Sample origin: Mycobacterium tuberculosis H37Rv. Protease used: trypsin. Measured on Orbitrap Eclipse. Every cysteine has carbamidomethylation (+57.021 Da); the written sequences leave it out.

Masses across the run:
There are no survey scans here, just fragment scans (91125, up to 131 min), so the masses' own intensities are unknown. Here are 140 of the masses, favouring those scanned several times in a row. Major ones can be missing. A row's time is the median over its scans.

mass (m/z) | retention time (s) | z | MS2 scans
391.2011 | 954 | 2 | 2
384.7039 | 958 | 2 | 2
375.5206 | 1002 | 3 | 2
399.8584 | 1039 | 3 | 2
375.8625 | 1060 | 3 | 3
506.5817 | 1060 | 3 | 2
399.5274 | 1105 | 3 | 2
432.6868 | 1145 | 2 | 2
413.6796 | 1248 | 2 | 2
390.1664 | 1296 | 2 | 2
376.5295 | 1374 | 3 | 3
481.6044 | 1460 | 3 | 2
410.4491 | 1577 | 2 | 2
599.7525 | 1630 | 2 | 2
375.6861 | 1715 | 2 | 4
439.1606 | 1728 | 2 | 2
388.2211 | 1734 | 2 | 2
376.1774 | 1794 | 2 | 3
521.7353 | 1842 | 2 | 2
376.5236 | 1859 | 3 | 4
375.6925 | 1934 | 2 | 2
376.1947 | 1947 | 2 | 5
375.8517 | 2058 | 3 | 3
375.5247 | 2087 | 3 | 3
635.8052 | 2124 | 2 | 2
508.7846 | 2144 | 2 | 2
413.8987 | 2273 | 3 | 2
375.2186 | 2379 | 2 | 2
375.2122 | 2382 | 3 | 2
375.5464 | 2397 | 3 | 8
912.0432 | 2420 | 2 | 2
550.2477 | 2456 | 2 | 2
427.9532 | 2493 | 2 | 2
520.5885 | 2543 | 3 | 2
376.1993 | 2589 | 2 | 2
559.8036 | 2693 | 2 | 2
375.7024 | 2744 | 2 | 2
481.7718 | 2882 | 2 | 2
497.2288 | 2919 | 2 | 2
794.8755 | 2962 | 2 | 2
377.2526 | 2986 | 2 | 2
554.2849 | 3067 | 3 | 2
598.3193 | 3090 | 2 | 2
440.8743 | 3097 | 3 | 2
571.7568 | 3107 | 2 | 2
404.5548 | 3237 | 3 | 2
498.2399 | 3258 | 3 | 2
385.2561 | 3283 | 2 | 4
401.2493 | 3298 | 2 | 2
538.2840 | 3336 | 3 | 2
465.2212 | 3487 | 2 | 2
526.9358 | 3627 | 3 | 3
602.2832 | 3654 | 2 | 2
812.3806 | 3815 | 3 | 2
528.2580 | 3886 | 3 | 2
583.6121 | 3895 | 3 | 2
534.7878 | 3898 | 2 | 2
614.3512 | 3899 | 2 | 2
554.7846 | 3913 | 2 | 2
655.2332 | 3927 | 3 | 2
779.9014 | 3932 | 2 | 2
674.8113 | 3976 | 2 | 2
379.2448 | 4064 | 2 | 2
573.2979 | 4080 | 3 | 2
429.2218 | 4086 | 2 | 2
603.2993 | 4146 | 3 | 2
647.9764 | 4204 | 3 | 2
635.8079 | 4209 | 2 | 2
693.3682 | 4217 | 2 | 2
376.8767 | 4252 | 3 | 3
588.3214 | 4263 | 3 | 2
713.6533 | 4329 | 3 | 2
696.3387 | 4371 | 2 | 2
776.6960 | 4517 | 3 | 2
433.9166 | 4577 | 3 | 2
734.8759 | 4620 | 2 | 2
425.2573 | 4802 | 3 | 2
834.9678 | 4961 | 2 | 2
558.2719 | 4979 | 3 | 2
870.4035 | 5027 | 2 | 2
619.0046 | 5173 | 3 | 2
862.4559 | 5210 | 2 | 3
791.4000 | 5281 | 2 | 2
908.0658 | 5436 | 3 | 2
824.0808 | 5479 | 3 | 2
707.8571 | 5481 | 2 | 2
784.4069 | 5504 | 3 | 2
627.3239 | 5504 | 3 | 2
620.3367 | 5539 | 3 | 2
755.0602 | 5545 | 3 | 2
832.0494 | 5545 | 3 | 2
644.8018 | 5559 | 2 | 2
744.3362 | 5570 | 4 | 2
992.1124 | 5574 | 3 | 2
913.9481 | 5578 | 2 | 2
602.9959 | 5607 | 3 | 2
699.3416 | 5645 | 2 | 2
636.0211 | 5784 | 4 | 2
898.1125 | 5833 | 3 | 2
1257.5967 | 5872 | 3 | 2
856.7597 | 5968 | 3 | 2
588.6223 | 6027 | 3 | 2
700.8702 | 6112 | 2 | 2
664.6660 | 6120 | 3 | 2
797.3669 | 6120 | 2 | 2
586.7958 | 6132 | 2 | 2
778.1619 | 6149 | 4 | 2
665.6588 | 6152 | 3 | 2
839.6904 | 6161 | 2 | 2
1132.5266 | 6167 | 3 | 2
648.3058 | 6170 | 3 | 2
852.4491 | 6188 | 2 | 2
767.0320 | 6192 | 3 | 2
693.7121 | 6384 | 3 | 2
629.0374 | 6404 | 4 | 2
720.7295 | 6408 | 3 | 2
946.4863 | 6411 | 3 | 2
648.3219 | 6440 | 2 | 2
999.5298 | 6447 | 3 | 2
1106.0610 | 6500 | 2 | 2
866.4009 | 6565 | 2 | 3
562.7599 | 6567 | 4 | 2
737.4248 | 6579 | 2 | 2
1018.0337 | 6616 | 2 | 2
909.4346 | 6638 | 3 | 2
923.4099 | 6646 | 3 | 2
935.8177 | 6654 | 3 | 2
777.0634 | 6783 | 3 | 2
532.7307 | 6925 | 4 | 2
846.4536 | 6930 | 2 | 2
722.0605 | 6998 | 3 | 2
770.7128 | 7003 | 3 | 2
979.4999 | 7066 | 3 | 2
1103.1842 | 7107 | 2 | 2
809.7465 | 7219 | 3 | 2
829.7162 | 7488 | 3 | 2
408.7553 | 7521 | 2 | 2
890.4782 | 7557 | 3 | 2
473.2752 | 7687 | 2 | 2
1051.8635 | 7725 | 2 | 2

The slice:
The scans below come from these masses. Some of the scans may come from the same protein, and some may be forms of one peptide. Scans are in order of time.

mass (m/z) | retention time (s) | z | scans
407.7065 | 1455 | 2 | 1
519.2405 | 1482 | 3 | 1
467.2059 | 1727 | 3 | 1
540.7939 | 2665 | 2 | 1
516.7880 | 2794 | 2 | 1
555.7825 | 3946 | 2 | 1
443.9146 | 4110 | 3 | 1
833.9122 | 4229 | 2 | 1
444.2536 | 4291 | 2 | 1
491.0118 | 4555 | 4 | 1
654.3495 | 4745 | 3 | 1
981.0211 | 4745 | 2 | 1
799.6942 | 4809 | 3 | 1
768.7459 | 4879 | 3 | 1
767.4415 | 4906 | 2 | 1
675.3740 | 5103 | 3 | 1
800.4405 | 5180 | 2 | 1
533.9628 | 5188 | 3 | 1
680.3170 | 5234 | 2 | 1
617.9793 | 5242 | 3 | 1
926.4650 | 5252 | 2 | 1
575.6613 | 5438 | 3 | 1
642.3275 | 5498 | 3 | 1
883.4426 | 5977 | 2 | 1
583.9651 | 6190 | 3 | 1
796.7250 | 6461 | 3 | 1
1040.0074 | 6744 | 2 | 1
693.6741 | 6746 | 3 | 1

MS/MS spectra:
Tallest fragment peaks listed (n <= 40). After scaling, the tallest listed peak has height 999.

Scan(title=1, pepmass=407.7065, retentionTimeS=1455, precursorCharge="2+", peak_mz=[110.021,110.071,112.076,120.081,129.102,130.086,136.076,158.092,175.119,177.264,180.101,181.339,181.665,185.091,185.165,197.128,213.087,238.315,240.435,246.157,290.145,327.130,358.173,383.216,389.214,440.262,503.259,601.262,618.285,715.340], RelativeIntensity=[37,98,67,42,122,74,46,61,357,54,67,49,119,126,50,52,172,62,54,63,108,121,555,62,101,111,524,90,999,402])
Identified fragments: 158.092 -> y1-NH3, 175.119 -> y1, 185.091 -> PD-CO internal, 197.128 -> b2, 213.087 -> PD internal, 290.145 -> y2, 327.130 -> PDN internal, 358.173 -> y6(2+), 389.214 -> y3, 503.259 -> y4, 601.262 -> y5-NH3, 618.285 -> y5, 715.340 -> y6
Candidate: VPDNVDR, probability 0.99

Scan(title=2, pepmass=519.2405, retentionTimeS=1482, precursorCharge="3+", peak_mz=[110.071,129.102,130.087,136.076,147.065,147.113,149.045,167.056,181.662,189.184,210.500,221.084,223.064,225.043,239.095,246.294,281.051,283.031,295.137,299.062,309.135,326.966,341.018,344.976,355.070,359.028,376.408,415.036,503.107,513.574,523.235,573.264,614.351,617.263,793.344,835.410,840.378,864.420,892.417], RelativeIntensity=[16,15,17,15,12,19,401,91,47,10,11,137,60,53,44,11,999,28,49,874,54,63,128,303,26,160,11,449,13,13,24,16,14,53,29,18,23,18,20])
Identified fragments: 110.071 -> imm(H), 129.102 -> y1-H2O, 130.087 -> y1-NH3, 136.076 -> imm(Y), 147.113 -> y1, 309.135 -> b4(2+), 523.235 -> b9(2+), 617.263 -> b4, 840.378 -> y8
Candidate: RYCHVGTGNYNSK, probability 0.90

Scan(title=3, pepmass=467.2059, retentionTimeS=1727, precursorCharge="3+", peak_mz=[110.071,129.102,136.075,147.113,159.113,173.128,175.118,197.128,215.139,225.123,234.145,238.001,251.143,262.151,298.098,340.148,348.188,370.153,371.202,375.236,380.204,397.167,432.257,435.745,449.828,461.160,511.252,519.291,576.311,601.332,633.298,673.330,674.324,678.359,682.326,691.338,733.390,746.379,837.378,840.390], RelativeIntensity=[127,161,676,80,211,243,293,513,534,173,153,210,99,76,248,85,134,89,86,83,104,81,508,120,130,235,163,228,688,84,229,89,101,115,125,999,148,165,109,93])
Relative to scan 2, this peptide measures about 156.10 Da lighter. The peaks in common include that scan's y1 and y8. Moved by the same mass: scan 2's b4 to 461.160 (b3 here).
Identified fragments: 110.071 -> imm(H), 129.102 -> y1-H2O, 136.075 -> imm(Y), 147.113 -> y1, 234.145 -> y2, 348.188 -> y3, 397.167 -> CHV internal, 461.160 -> b3, 511.252 -> y4, 682.326 -> y6, 840.390 -> y8
Candidate: YCHVGTGNYNSK, probability 0.99
Likely interfering peptide: ELDGSGTVR/2 at m/z 467.24, with 175.118 -> y1, 375.236 -> y3, 432.257 -> y4, 519.291 -> y5, 576.311 -> y6, 691.338 -> y7

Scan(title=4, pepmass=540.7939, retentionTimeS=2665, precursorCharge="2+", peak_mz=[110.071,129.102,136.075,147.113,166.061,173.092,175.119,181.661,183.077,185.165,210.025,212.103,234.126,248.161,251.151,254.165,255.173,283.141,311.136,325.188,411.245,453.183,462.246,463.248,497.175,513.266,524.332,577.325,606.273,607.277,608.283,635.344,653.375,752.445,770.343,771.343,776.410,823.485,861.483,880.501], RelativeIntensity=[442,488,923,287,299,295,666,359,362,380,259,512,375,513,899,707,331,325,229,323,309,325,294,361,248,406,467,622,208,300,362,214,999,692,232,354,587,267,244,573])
Identified fragments: 110.071 -> imm(H), 173.092 -> a2, 175.119 -> y1, 183.077 -> b2-H2O, 311.136 -> b4-H2O, 411.245 -> y3, 524.332 -> y4, 653.375 -> y5, 752.445 -> y6, 823.485 -> y7, 880.501 -> y8
Candidate: EAGAVELHVR, probability 0.99

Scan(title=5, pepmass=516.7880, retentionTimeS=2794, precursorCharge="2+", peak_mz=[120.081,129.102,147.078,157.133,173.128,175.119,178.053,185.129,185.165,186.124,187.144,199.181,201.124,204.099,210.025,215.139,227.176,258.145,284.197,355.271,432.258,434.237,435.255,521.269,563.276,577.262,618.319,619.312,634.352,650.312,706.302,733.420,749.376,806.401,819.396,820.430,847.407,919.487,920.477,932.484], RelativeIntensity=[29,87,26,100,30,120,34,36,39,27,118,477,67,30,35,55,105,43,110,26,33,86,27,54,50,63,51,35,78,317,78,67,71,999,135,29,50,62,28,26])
Identified fragments: 175.119 -> y1, 199.181 -> a2, 227.176 -> b2, 284.197 -> b3, 434.237 -> y4, 563.276 -> y5, 650.312 -> y6, 749.376 -> y7, 806.401 -> y8, 919.487 -> y9
Candidate: LIGVSESTAR, probability 0.99

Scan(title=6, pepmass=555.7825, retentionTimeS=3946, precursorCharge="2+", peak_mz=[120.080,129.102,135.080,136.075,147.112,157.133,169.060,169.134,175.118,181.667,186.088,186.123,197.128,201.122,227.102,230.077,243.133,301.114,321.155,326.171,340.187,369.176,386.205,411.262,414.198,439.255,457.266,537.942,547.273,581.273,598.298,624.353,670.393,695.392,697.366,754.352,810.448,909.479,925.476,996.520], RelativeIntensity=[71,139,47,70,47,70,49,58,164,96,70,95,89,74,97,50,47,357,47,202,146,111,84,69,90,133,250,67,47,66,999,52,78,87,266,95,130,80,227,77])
Identified fragments: 136.075 -> imm(Y), 169.060 -> b2-NH3, 169.134 -> VP-CO internal, 175.118 -> y1, 186.088 -> b2, 197.128 -> VP internal, 230.077 -> ND internal, 301.114 -> b3, 321.155 -> y2-NH3, 386.205 -> a4, 414.198 -> b4, 547.273 -> p-NH3(2+), 581.273 -> y4-NH3, 598.298 -> y4, 697.366 -> y5, 810.448 -> y6, 925.476 -> y7
Candidate: ANDLVPYYR, probability 0.99

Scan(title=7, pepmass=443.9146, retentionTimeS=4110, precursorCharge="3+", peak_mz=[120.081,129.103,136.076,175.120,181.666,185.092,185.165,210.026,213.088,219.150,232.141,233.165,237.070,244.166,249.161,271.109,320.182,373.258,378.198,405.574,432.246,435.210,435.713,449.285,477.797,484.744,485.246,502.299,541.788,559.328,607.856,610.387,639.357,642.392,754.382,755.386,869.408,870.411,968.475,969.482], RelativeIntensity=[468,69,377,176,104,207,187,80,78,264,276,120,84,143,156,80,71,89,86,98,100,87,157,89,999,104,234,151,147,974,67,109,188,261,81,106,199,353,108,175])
Identified fragments: 136.076 -> imm(Y), 175.120 -> y1, 185.092 -> a2, 213.088 -> b2, 232.141 -> y2, 405.574 -> y11(3+), 449.285 -> y8(2+), 477.797 -> y9(2+), 484.744 -> b9-NH3(2+), 559.328 -> y10(2+), 607.856 -> y11(2+), 642.392 -> y6
Candidate: DPYGVRPLSLGR, probability 0.99
Likely interfering peptide: VFLVDDHEVVR/3 at m/z 443.24, with 373.258 -> y3, 502.299 -> y4, 639.357 -> y5, 754.382 -> y6, 869.408 -> y7, 968.475 -> y8

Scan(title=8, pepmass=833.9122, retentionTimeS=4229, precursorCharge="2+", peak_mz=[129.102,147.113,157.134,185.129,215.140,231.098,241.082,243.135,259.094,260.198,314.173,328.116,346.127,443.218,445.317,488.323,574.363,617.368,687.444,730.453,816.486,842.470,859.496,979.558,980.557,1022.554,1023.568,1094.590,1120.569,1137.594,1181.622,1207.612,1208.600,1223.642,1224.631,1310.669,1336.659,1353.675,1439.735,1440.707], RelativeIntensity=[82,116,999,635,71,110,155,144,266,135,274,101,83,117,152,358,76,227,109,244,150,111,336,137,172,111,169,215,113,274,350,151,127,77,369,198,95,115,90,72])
Identified fragments: 157.134 -> a2, 185.129 -> b2, 314.173 -> b3, 443.218 -> b4, 1207.612 -> y11-NH3, 1224.631 -> y11, 1336.659 -> y12-NH3, 1353.675 -> y12
Candidate: LAEERGAFPAFTDSR, probability 0.40; alternatively HGAERM(ox)TRVSFGFR, probability 0.15

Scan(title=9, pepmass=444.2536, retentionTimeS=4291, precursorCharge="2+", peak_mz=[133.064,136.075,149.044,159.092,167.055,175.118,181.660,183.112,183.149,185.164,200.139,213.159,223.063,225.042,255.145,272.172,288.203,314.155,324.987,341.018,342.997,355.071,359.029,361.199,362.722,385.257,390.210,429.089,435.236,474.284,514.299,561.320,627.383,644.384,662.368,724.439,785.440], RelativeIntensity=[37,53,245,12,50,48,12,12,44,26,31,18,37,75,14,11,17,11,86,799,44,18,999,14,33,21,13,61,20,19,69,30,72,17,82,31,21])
Identified fragments: 136.075 -> imm(Y), 175.118 -> y1, 255.145 -> y2-NH3, 272.172 -> y2, 362.722 -> y6(2+), 385.257 -> y3, 514.299 -> y4, 627.383 -> y5, 724.439 -> y6
Candidate: YPIELPR, probability 0.90

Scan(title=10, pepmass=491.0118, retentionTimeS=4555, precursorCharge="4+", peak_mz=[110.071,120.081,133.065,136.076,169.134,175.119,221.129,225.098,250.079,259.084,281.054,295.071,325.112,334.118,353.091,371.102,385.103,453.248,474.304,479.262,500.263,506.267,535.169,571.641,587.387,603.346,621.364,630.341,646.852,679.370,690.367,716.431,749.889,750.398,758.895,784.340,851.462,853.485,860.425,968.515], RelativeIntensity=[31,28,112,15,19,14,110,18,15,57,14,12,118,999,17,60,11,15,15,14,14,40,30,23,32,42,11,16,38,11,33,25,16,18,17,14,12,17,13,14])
Identified fragments: 110.071 -> imm(H), 120.081 -> imm(F), 175.119 -> y1, 221.129 -> a2, 474.304 -> y4, 479.262 -> IDHI internal, 506.267 -> y13(3+), 571.641 -> y15(3+), 603.346 -> y5, 646.852 -> y11(2+), 690.367 -> y12(2+), 716.431 -> y6, 749.889 -> y13-H2O(2+), 750.398 -> y13-H2O(2+) iso1, 758.895 -> y13(2+), 853.485 -> y7, 968.515 -> y8
Candidate: TFPVHSPNIDHIEVVTR, probability 0.99

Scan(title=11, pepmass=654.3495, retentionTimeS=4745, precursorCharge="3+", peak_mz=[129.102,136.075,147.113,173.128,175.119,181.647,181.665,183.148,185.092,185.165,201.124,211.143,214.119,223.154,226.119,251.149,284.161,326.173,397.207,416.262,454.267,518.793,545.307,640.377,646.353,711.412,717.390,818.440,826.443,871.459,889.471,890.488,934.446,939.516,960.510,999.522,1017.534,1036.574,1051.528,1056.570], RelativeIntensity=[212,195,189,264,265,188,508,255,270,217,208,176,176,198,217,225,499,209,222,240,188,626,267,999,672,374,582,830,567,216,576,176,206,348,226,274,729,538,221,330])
Identified fragments: 173.128 -> TV-CO internal, 175.119 -> y1, 185.092 -> b2-H2O, 201.124 -> TV internal, 284.161 -> b3-H2O, 416.262 -> y4, 454.267 -> b5-H2O, 545.307 -> y5, 646.353 -> y6, 717.390 -> y7, 818.440 -> y8, 871.459 -> y9-H2O, 889.471 -> y9, 960.510 -> y10, 999.522 -> y11-H2O, 1017.534 -> y11
Candidate: TTVVAGASSGIGAATATELAGR, probability 0.90

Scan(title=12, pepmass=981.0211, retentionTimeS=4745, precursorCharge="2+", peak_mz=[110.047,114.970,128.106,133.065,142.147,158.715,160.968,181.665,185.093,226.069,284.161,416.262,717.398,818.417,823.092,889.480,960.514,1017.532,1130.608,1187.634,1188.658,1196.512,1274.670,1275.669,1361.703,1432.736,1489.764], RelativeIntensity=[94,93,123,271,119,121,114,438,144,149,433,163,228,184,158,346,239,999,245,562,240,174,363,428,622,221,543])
Same neutral mass as scan 11, at another charge and at about the same time. Recurring here: that scan's y4, y7, y9, y10 and y11.
Identified fragments: 185.093 -> b2-H2O, 284.161 -> b3-H2O, 416.262 -> y4, 717.398 -> y7, 889.480 -> y9, 960.514 -> y10, 1017.532 -> y11, 1130.608 -> y12, 1187.634 -> y13, 1274.670 -> y14, 1275.669 -> y14 iso1, 1361.703 -> y15, 1432.736 -> y16, 1489.764 -> y17
Candidate: TTVVAGASSGIGAATATELAGR, probability 0.99

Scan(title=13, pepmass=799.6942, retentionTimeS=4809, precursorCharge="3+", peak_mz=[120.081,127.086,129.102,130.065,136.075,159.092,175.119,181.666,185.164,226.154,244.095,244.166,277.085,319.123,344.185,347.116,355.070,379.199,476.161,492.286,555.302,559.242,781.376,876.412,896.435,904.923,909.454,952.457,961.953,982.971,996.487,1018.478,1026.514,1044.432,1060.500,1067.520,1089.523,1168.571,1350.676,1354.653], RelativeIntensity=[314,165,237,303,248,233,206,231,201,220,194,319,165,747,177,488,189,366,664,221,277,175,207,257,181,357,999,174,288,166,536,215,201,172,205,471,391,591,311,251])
Identified fragments: 159.092 -> imm(W), 175.119 -> y1, 319.123 -> a2, 347.116 -> b2, 476.161 -> b3, 555.302 -> y5, 876.412 -> y16(2+), 904.923 -> y17(2+), 909.454 -> y8, 952.457 -> y18-H2O(2+), 996.487 -> y9, 1067.520 -> y10, 1168.571 -> y11, 1354.653 -> y12
Candidate: CWELGPDGQWTASPQEGHSVR, probability 0.99

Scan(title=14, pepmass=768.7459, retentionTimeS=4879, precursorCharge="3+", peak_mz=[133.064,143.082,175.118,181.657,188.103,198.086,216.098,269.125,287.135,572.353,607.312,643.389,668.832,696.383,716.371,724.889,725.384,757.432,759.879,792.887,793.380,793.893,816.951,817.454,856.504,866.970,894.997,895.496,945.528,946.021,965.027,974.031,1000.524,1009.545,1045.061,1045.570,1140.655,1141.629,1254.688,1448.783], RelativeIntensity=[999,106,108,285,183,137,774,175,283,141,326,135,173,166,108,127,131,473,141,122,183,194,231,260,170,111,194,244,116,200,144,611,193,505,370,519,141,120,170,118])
Identified fragments: 143.082 -> AA internal, 175.118 -> y1, 188.103 -> a2, 198.086 -> b2-H2O, 216.098 -> b2, 269.125 -> b3-H2O, 287.135 -> b3, 572.353 -> y6, 643.389 -> y7, 696.383 -> y14(2+), 716.371 -> y15-NH3(2+), 724.889 -> y15(2+), 757.432 -> y8, 816.951 -> y17(2+), 817.454 -> y17(2+) iso1, 856.504 -> y9, 894.997 -> y19(2+), 895.496 -> y19(2+) iso1, 945.528 -> y20(2+), 946.021 -> y20(2+) iso1, 965.027 -> y21-H2O(2+), 974.031 -> y21(2+), 1009.545 -> y22(2+), 1045.061 -> y23(2+), 1045.570 -> y23(2+) iso1, 1140.655 -> y12, 1254.688 -> y13, 1448.783 -> y15
Candidate: NTAAGTGVALGHNGNLVNAAALAAR, probability 0.99

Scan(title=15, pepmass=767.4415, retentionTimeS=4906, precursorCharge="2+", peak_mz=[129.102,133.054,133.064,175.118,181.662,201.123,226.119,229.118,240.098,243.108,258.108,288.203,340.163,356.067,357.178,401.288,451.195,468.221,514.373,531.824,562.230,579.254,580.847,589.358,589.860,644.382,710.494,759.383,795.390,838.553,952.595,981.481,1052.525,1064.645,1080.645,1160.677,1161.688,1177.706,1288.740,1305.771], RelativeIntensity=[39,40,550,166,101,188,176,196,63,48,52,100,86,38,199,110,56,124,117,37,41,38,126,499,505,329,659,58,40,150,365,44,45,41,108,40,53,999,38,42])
Identified fragments: 175.118 -> y1, 201.123 -> a2, 226.119 -> QP internal, 229.118 -> b2, 240.098 -> EQ-H2O internal, 243.108 -> QN internal, 258.108 -> EQ internal, 288.203 -> y2, 340.163 -> PQN internal, 357.178 -> b3, 401.288 -> y3, 468.221 -> QPQN internal, 514.373 -> y4, 580.847 -> y10-NH3(2+), 589.358 -> y10(2+), 589.860 -> y10(2+) iso1, 710.494 -> y6, 838.553 -> y7, 952.595 -> y8, 1080.645 -> y9, 1160.677 -> y10-NH3, 1161.688 -> y10-NH3 iso1, 1177.706 -> y10, 1288.740 -> y11-NH3, 1305.771 -> y11
Candidate: VEQPQNQPVLLLR, probability 0.99

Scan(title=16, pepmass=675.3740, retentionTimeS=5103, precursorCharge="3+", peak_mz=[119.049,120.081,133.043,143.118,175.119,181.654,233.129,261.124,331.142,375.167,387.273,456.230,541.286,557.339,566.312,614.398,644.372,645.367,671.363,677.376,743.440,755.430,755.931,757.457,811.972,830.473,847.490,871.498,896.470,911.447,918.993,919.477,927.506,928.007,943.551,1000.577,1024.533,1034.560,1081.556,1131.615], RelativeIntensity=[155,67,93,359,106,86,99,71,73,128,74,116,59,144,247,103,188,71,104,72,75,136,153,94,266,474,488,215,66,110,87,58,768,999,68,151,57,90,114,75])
Identified fragments: 133.043 -> imm(C(cam)), 143.118 -> a2, 175.119 -> y1, 331.142 -> b3, 387.273 -> y3, 541.286 -> b11(2+), 614.398 -> y5, 671.363 -> b6, 677.376 -> y13(2+), 743.440 -> y6, 755.430 -> y14(2+), 755.931 -> y14(2+) iso1, 811.972 -> y15(2+), 830.473 -> y7, 847.490 -> y16(2+), 896.470 -> b9, 918.993 -> y17-NH3(2+), 927.506 -> y17(2+), 928.007 -> y17(2+) iso1, 943.551 -> y8, 1000.577 -> y9, 1024.533 -> b10, 1081.556 -> b11
Candidate: GICALRPGAQGISENIIVR, probability 0.99

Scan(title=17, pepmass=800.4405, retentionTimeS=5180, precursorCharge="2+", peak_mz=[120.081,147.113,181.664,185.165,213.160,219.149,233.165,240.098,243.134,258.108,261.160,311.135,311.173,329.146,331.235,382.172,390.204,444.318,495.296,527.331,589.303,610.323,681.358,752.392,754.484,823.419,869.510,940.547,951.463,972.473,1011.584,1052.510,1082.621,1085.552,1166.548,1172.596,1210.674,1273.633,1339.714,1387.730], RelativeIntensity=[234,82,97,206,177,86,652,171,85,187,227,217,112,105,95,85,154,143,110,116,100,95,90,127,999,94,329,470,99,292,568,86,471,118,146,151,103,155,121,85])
Identified fragments: 120.081 -> imm(F), 147.113 -> y1, 185.165 -> VL-CO internal, 213.160 -> VL internal, 233.165 -> a2, 240.098 -> EQ-H2O internal, 243.134 -> IE internal, 258.108 -> EQ internal, 261.160 -> b2, 311.135 -> EQA-H2O internal, 311.173 -> PNV internal, 329.146 -> EQA internal, 331.235 -> y3, 390.204 -> b3, 444.318 -> y4, 495.296 -> PNVLA internal, 589.303 -> b5, 754.484 -> y7, 869.510 -> y8, 940.547 -> y9, 1011.584 -> y10, 1082.621 -> y11, 1210.674 -> y12, 1339.714 -> y13
Candidate: FIEQAAADPNVLAIK, probability 0.99

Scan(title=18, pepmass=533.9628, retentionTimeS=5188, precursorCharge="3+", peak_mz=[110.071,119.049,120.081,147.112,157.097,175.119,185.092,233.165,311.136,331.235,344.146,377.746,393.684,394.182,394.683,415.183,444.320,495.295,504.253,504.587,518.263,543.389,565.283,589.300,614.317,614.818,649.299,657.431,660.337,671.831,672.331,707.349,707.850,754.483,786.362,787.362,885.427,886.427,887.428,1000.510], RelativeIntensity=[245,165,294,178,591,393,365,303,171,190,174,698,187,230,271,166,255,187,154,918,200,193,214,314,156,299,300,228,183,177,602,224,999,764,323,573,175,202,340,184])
The same neutral mass as scan 17, in a different charge state and at about the same time. Shared peaks include scan 17's b5, y1, y3, y4 and y7.
Identified fragments: 120.081 -> imm(F), 147.112 -> y1, 233.165 -> a2, 331.235 -> y3, 377.746 -> y7(2+), 444.320 -> y4, 495.295 -> PNVLA internal, 518.263 -> b4, 543.389 -> y5, 589.300 -> b5, 657.431 -> y6, 660.337 -> b6, 754.483 -> y7
Candidate: FIEQAAADPNVLAIK, probability 0.99

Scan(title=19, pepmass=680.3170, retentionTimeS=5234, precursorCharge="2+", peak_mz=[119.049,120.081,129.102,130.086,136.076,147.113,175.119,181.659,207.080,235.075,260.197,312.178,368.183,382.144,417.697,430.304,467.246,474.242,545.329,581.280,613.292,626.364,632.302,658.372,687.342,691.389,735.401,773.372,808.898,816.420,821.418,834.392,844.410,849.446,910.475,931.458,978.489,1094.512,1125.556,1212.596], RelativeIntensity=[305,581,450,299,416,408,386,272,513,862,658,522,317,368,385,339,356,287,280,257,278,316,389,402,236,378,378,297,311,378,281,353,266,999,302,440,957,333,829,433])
Identified fragments: 120.081 -> imm(F), 175.119 -> y1, 207.080 -> a2, 235.075 -> b2, 382.144 -> b3, 474.242 -> b4-CH4SO, 978.489 -> y8, 1125.556 -> y9, 1212.596 -> y10
Candidate: M(ox)SFRESRMSGR, probability 0.85
Likely interfering peptide: HIHDPYALYDALAQEER/3 at m/z 681.00, with 632.302 -> y5, 816.420 -> y7, 834.392 -> b7, 1094.512 -> y9

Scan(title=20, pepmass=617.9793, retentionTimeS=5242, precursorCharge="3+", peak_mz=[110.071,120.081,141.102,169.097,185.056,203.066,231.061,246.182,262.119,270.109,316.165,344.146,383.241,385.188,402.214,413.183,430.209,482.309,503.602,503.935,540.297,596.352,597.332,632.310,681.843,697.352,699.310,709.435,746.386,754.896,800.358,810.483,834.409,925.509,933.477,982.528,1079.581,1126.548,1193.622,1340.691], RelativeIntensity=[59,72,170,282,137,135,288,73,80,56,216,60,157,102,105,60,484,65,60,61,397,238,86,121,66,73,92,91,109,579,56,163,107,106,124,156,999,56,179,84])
Identified fragments: 110.071 -> imm(H), 120.081 -> imm(F), 141.102 -> PA-CO internal, 169.097 -> PA internal, 203.066 -> a2, 231.061 -> b2, 246.182 -> y2, 262.119 -> FN internal, 270.109 -> PGD internal, 316.165 -> PAF internal, 344.146 -> b3, 383.241 -> y3, 430.209 -> PAFN internal, 482.309 -> y4, 503.602 -> y14(3+), 503.935 -> y14(3+) iso1, 540.297 -> y10(2+), 596.352 -> y5, 709.435 -> y6, 746.386 -> y14-NH3(2+), 754.896 -> y14(2+), 810.483 -> y7, 925.509 -> y8, 982.528 -> y9, 1079.581 -> y10, 1193.622 -> y11, 1340.691 -> y12
Candidate: DDIPAFNPGDTINVHVK, probability 0.99

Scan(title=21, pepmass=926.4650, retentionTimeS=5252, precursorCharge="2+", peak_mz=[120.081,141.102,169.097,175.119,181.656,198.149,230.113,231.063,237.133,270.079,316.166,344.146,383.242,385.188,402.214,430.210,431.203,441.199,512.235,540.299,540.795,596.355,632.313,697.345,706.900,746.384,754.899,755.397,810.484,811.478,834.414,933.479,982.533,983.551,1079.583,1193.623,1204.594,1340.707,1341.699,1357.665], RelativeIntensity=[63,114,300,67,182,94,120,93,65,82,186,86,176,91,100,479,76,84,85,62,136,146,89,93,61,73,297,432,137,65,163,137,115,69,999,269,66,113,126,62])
The same neutral mass as scan 20, in a different charge state and at about the same time. Recurring here: scan 20's y5, y7, y9, y10, y10(2+), y11, y12 and y14(2+).
Identified fragments: 120.081 -> imm(F), 141.102 -> PA-CO internal, 169.097 -> PA internal, 231.063 -> b2, 237.133 -> VH internal, 316.166 -> PAF internal, 344.146 -> b3, 383.242 -> y3, 430.210 -> PAFN internal, 441.199 -> b4, 512.235 -> b5, 540.299 -> y10(2+), 596.355 -> y5, 746.384 -> y14-NH3(2+), 754.899 -> y14(2+), 755.397 -> y14(2+) iso1, 810.484 -> y7, 982.533 -> y9, 1079.583 -> y10, 1193.623 -> y11, 1340.707 -> y12, 1341.699 -> y12 iso1
Candidate: DDIPAFNPGDTINVHVK, probability 0.99

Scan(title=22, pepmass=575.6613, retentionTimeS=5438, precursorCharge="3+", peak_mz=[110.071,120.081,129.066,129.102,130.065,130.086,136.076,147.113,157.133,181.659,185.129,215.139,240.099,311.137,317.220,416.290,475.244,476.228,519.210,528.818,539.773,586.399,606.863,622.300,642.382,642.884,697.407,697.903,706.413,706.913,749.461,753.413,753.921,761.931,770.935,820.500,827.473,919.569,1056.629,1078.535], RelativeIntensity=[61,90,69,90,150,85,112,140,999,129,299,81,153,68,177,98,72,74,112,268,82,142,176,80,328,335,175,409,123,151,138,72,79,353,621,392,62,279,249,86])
Identified fragments: 110.071 -> imm(H), 129.066 -> AG internal, 129.102 -> y1-H2O, 130.086 -> y1-NH3, 136.076 -> imm(Y), 147.113 -> y1, 157.133 -> a2, 185.129 -> b2, 317.220 -> y3, 416.290 -> y4, 528.818 -> y10(2+), 586.399 -> y6, 606.863 -> y12(2+), 642.382 -> y13(2+), 642.884 -> y13(2+) iso1, 697.903 -> y14-NH3(2+), 706.413 -> y14(2+), 706.913 -> y14(2+) iso1, 749.461 -> y7, 761.931 -> y15-H2O(2+), 770.935 -> y15(2+), 820.500 -> y8, 827.473 -> y16(2+), 919.569 -> y9, 1056.629 -> y10
Candidate: ALEQAGVHVAYGLVGLK, probability 0.99

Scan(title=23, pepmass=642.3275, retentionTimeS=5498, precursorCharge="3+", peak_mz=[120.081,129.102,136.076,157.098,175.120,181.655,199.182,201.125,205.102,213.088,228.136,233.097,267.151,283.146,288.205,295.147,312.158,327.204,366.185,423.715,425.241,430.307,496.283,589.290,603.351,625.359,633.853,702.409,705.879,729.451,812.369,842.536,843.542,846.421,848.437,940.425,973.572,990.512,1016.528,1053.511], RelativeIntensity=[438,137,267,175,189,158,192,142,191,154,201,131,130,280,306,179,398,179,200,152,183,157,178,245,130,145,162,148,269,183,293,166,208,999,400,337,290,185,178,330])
Identified fragments: 120.081 -> imm(F), 175.120 -> y1, 705.879 -> y12(2+)
Candidate: LGSADAPVDAGWFVHQVR, probability 0.60

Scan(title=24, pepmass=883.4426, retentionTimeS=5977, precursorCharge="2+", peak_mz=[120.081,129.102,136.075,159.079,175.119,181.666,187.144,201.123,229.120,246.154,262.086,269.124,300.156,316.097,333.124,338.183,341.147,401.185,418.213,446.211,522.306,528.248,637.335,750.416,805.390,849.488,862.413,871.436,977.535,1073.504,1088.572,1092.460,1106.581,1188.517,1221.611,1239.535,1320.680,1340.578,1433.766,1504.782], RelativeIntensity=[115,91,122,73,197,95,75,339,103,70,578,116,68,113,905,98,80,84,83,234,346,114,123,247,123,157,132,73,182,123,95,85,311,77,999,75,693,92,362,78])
Identified fragments: 136.075 -> imm(Y), 175.119 -> y1, 201.123 -> ID-CO internal, 229.120 -> ID internal, 262.086 -> b2, 269.124 -> b3-CH4SO, 300.156 -> IDA internal, 316.097 -> b3-NH3, 333.124 -> b3, 338.183 -> y2, 418.213 -> a4, 446.211 -> b4, 522.306 -> y4, 528.248 -> b5-NH3, 637.335 -> y5, 750.416 -> y6, 849.488 -> y7, 977.535 -> y8, 1088.572 -> y9-H2O, 1106.581 -> y9, 1221.611 -> y10, 1320.680 -> y11, 1433.766 -> y12, 1504.782 -> y13
Candidate: M(ox)NALVDEQVIDALYR, probability 0.99

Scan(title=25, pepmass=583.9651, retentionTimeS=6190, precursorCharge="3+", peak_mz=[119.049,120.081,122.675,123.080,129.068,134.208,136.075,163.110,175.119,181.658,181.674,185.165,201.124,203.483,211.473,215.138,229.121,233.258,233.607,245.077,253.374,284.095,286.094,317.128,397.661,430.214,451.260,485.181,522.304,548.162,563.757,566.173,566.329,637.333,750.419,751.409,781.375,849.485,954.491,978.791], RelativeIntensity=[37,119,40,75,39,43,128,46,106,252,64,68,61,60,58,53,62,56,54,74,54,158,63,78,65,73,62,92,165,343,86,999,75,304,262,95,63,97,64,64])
Against scan 24, the neutral mass is about 16.00 Da lighter. Shared peaks include that scan's y1, y4, y5, y6 and y7. Moved by the same mass: scan 24's b3 to 317.128, b4 to 430.214.
Identified fragments: 136.075 -> imm(Y), 175.119 -> y1, 317.128 -> b3, 430.214 -> b4, 451.260 -> y3, 522.304 -> y4, 637.333 -> y5, 750.419 -> y6, 849.485 -> y7
Candidate: MNALVDEQVIDALYR, probability 0.99

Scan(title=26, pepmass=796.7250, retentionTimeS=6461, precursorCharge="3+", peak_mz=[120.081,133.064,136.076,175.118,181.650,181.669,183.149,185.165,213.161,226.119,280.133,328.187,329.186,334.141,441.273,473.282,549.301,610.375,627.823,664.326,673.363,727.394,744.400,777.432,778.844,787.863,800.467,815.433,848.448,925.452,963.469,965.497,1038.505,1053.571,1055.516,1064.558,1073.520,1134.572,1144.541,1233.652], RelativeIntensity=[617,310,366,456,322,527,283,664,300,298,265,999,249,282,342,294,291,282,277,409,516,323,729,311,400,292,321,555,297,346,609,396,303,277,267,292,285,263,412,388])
Identified fragments: -
Candidate: no confident match

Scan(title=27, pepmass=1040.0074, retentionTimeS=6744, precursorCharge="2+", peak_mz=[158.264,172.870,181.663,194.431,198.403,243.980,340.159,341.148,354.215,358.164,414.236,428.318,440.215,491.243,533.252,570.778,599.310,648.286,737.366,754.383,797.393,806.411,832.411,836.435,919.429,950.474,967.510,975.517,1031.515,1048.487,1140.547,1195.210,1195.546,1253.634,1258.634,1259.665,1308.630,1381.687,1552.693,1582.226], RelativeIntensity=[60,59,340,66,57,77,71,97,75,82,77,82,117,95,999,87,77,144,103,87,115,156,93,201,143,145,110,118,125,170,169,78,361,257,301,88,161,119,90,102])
Identified fragments: 358.164 -> LDE internal, 414.236 -> b4, 533.252 -> y4, 648.286 -> y5, 832.411 -> y7, 919.429 -> y8, 1048.487 -> y9, 1195.546 -> y10, 1308.630 -> y11, 1552.693 -> y13
Candidate: LTAQLDELFESALDPCTR, probability 0.99

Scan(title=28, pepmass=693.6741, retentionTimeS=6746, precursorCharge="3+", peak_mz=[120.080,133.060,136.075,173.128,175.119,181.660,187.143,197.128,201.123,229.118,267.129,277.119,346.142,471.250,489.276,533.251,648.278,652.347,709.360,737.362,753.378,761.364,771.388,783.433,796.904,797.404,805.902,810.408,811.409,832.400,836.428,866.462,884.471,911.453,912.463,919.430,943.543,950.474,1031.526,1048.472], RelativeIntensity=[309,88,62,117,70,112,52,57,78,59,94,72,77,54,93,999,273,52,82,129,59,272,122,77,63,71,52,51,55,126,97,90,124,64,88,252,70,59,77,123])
Same neutral mass as scan 27, in a different charge state and at about the same time. Shared peaks include scan 27's y4, y5, y7, y8 and y9.
Identified fragments: 120.080 -> imm(F), 175.119 -> y1, 187.143 -> a2, 197.128 -> b2-H2O, 201.123 -> LD-CO internal, 229.118 -> LD internal, 267.129 -> y4(2+), 277.119 -> FE internal, 533.251 -> y4, 648.278 -> y5, 753.378 -> b7-H2O, 761.364 -> y6, 771.388 -> b7, 832.400 -> y7, 866.462 -> b8-H2O, 884.471 -> b8, 919.430 -> y8, 1048.472 -> y9
Candidate: LTAQLDELFESALDPCTR, probability 0.99

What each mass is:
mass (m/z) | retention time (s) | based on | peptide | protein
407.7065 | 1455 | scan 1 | VPDNVDR | ppk
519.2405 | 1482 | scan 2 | RYCHVGTGNYNSK | ppk
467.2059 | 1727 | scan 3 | YCHVGTGNYNSK | ppk
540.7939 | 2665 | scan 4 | EAGAVELHVR | purF
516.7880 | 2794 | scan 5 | LIGVSESTAR | DAPG hydrolase PhiG domain-containing protein (O33178)
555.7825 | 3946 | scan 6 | ANDLVPYYR | Probable membrane protein (I6XFB7)
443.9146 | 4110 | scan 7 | DPYGVRPLSLGR | purF
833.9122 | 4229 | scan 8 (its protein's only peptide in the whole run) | LAEERGAFPAFTDSR (only a guess) | nrdZ, if the peptide is right (rests on one peptide)
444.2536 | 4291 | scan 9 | YPIELPR | purF
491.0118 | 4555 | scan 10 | TFPVHSPNIDHIEVVTR | rplS
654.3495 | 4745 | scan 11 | TTVVAGASSGIGAATATELAGR | Probable oxidoreductase (I6WZD9)
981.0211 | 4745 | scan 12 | TTVVAGASSGIGAATATELAGR | Probable oxidoreductase (I6WZD9)
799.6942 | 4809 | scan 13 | CWELGPDGQWTASPQEGHSVR | ppk
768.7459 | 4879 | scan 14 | NTAAGTGVALGHNGNLVNAAALAAR | purF
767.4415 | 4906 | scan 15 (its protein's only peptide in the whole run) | VEQPQNQPVLLLR | Rv1829 (rests on one peptide)
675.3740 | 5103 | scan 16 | GICALRPGAQGISENIIVR | ppk
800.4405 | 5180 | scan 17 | FIEQAAADPNVLAIK | ppk
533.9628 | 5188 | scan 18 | FIEQAAADPNVLAIK | ppk
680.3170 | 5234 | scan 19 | M(ox)SFRESRMSGR | SRPBCC family protein (Q7D7S7)
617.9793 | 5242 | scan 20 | DDIPAFNPGDTINVHVK | rplS
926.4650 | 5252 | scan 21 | DDIPAFNPGDTINVHVK | rplS
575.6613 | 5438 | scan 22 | ALEQAGVHVAYGLVGLK | ppk
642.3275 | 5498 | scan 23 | LGSADAPVDAGWFVHQVR (uncertain) | DAPG hydrolase PhiG domain-containing protein (O33178), if the peptide is right
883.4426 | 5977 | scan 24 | M(ox)NALVDEQVIDALYR | ppk
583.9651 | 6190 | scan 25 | MNALVDEQVIDALYR | ppk
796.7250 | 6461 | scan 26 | not assigned | -
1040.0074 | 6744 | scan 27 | LTAQLDELFESALDPCTR | ppk
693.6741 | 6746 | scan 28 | LTAQLDELFESALDPCTR | ppk

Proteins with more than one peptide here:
- Scans 1, 2, 3, 13, 16, 17, 18, 22, 24, 25, 27 and 28: 9 peptides of Polyphosphate kinase (ppk, P9WHV9). These scans cover residues 224-230, 412-426, 473-489, 507-519, 597-611, 625-643 and 691-729 of its 742 residues.
- Scans 4, 7, 9 and 14: 4 peptides of Amidophosphoribosyltransferase (purF, P9WHQ7). These scans cover residues 125-149, 214-225, 403-412 and 486-492 of its 527 residues.
- Scans 10, 20 and 21: 2 peptides of Large ribosomal subunit protein bL19 (rplS, P9WHC9). These scans cover residues 14-30 and 72-88 of its 113 residues.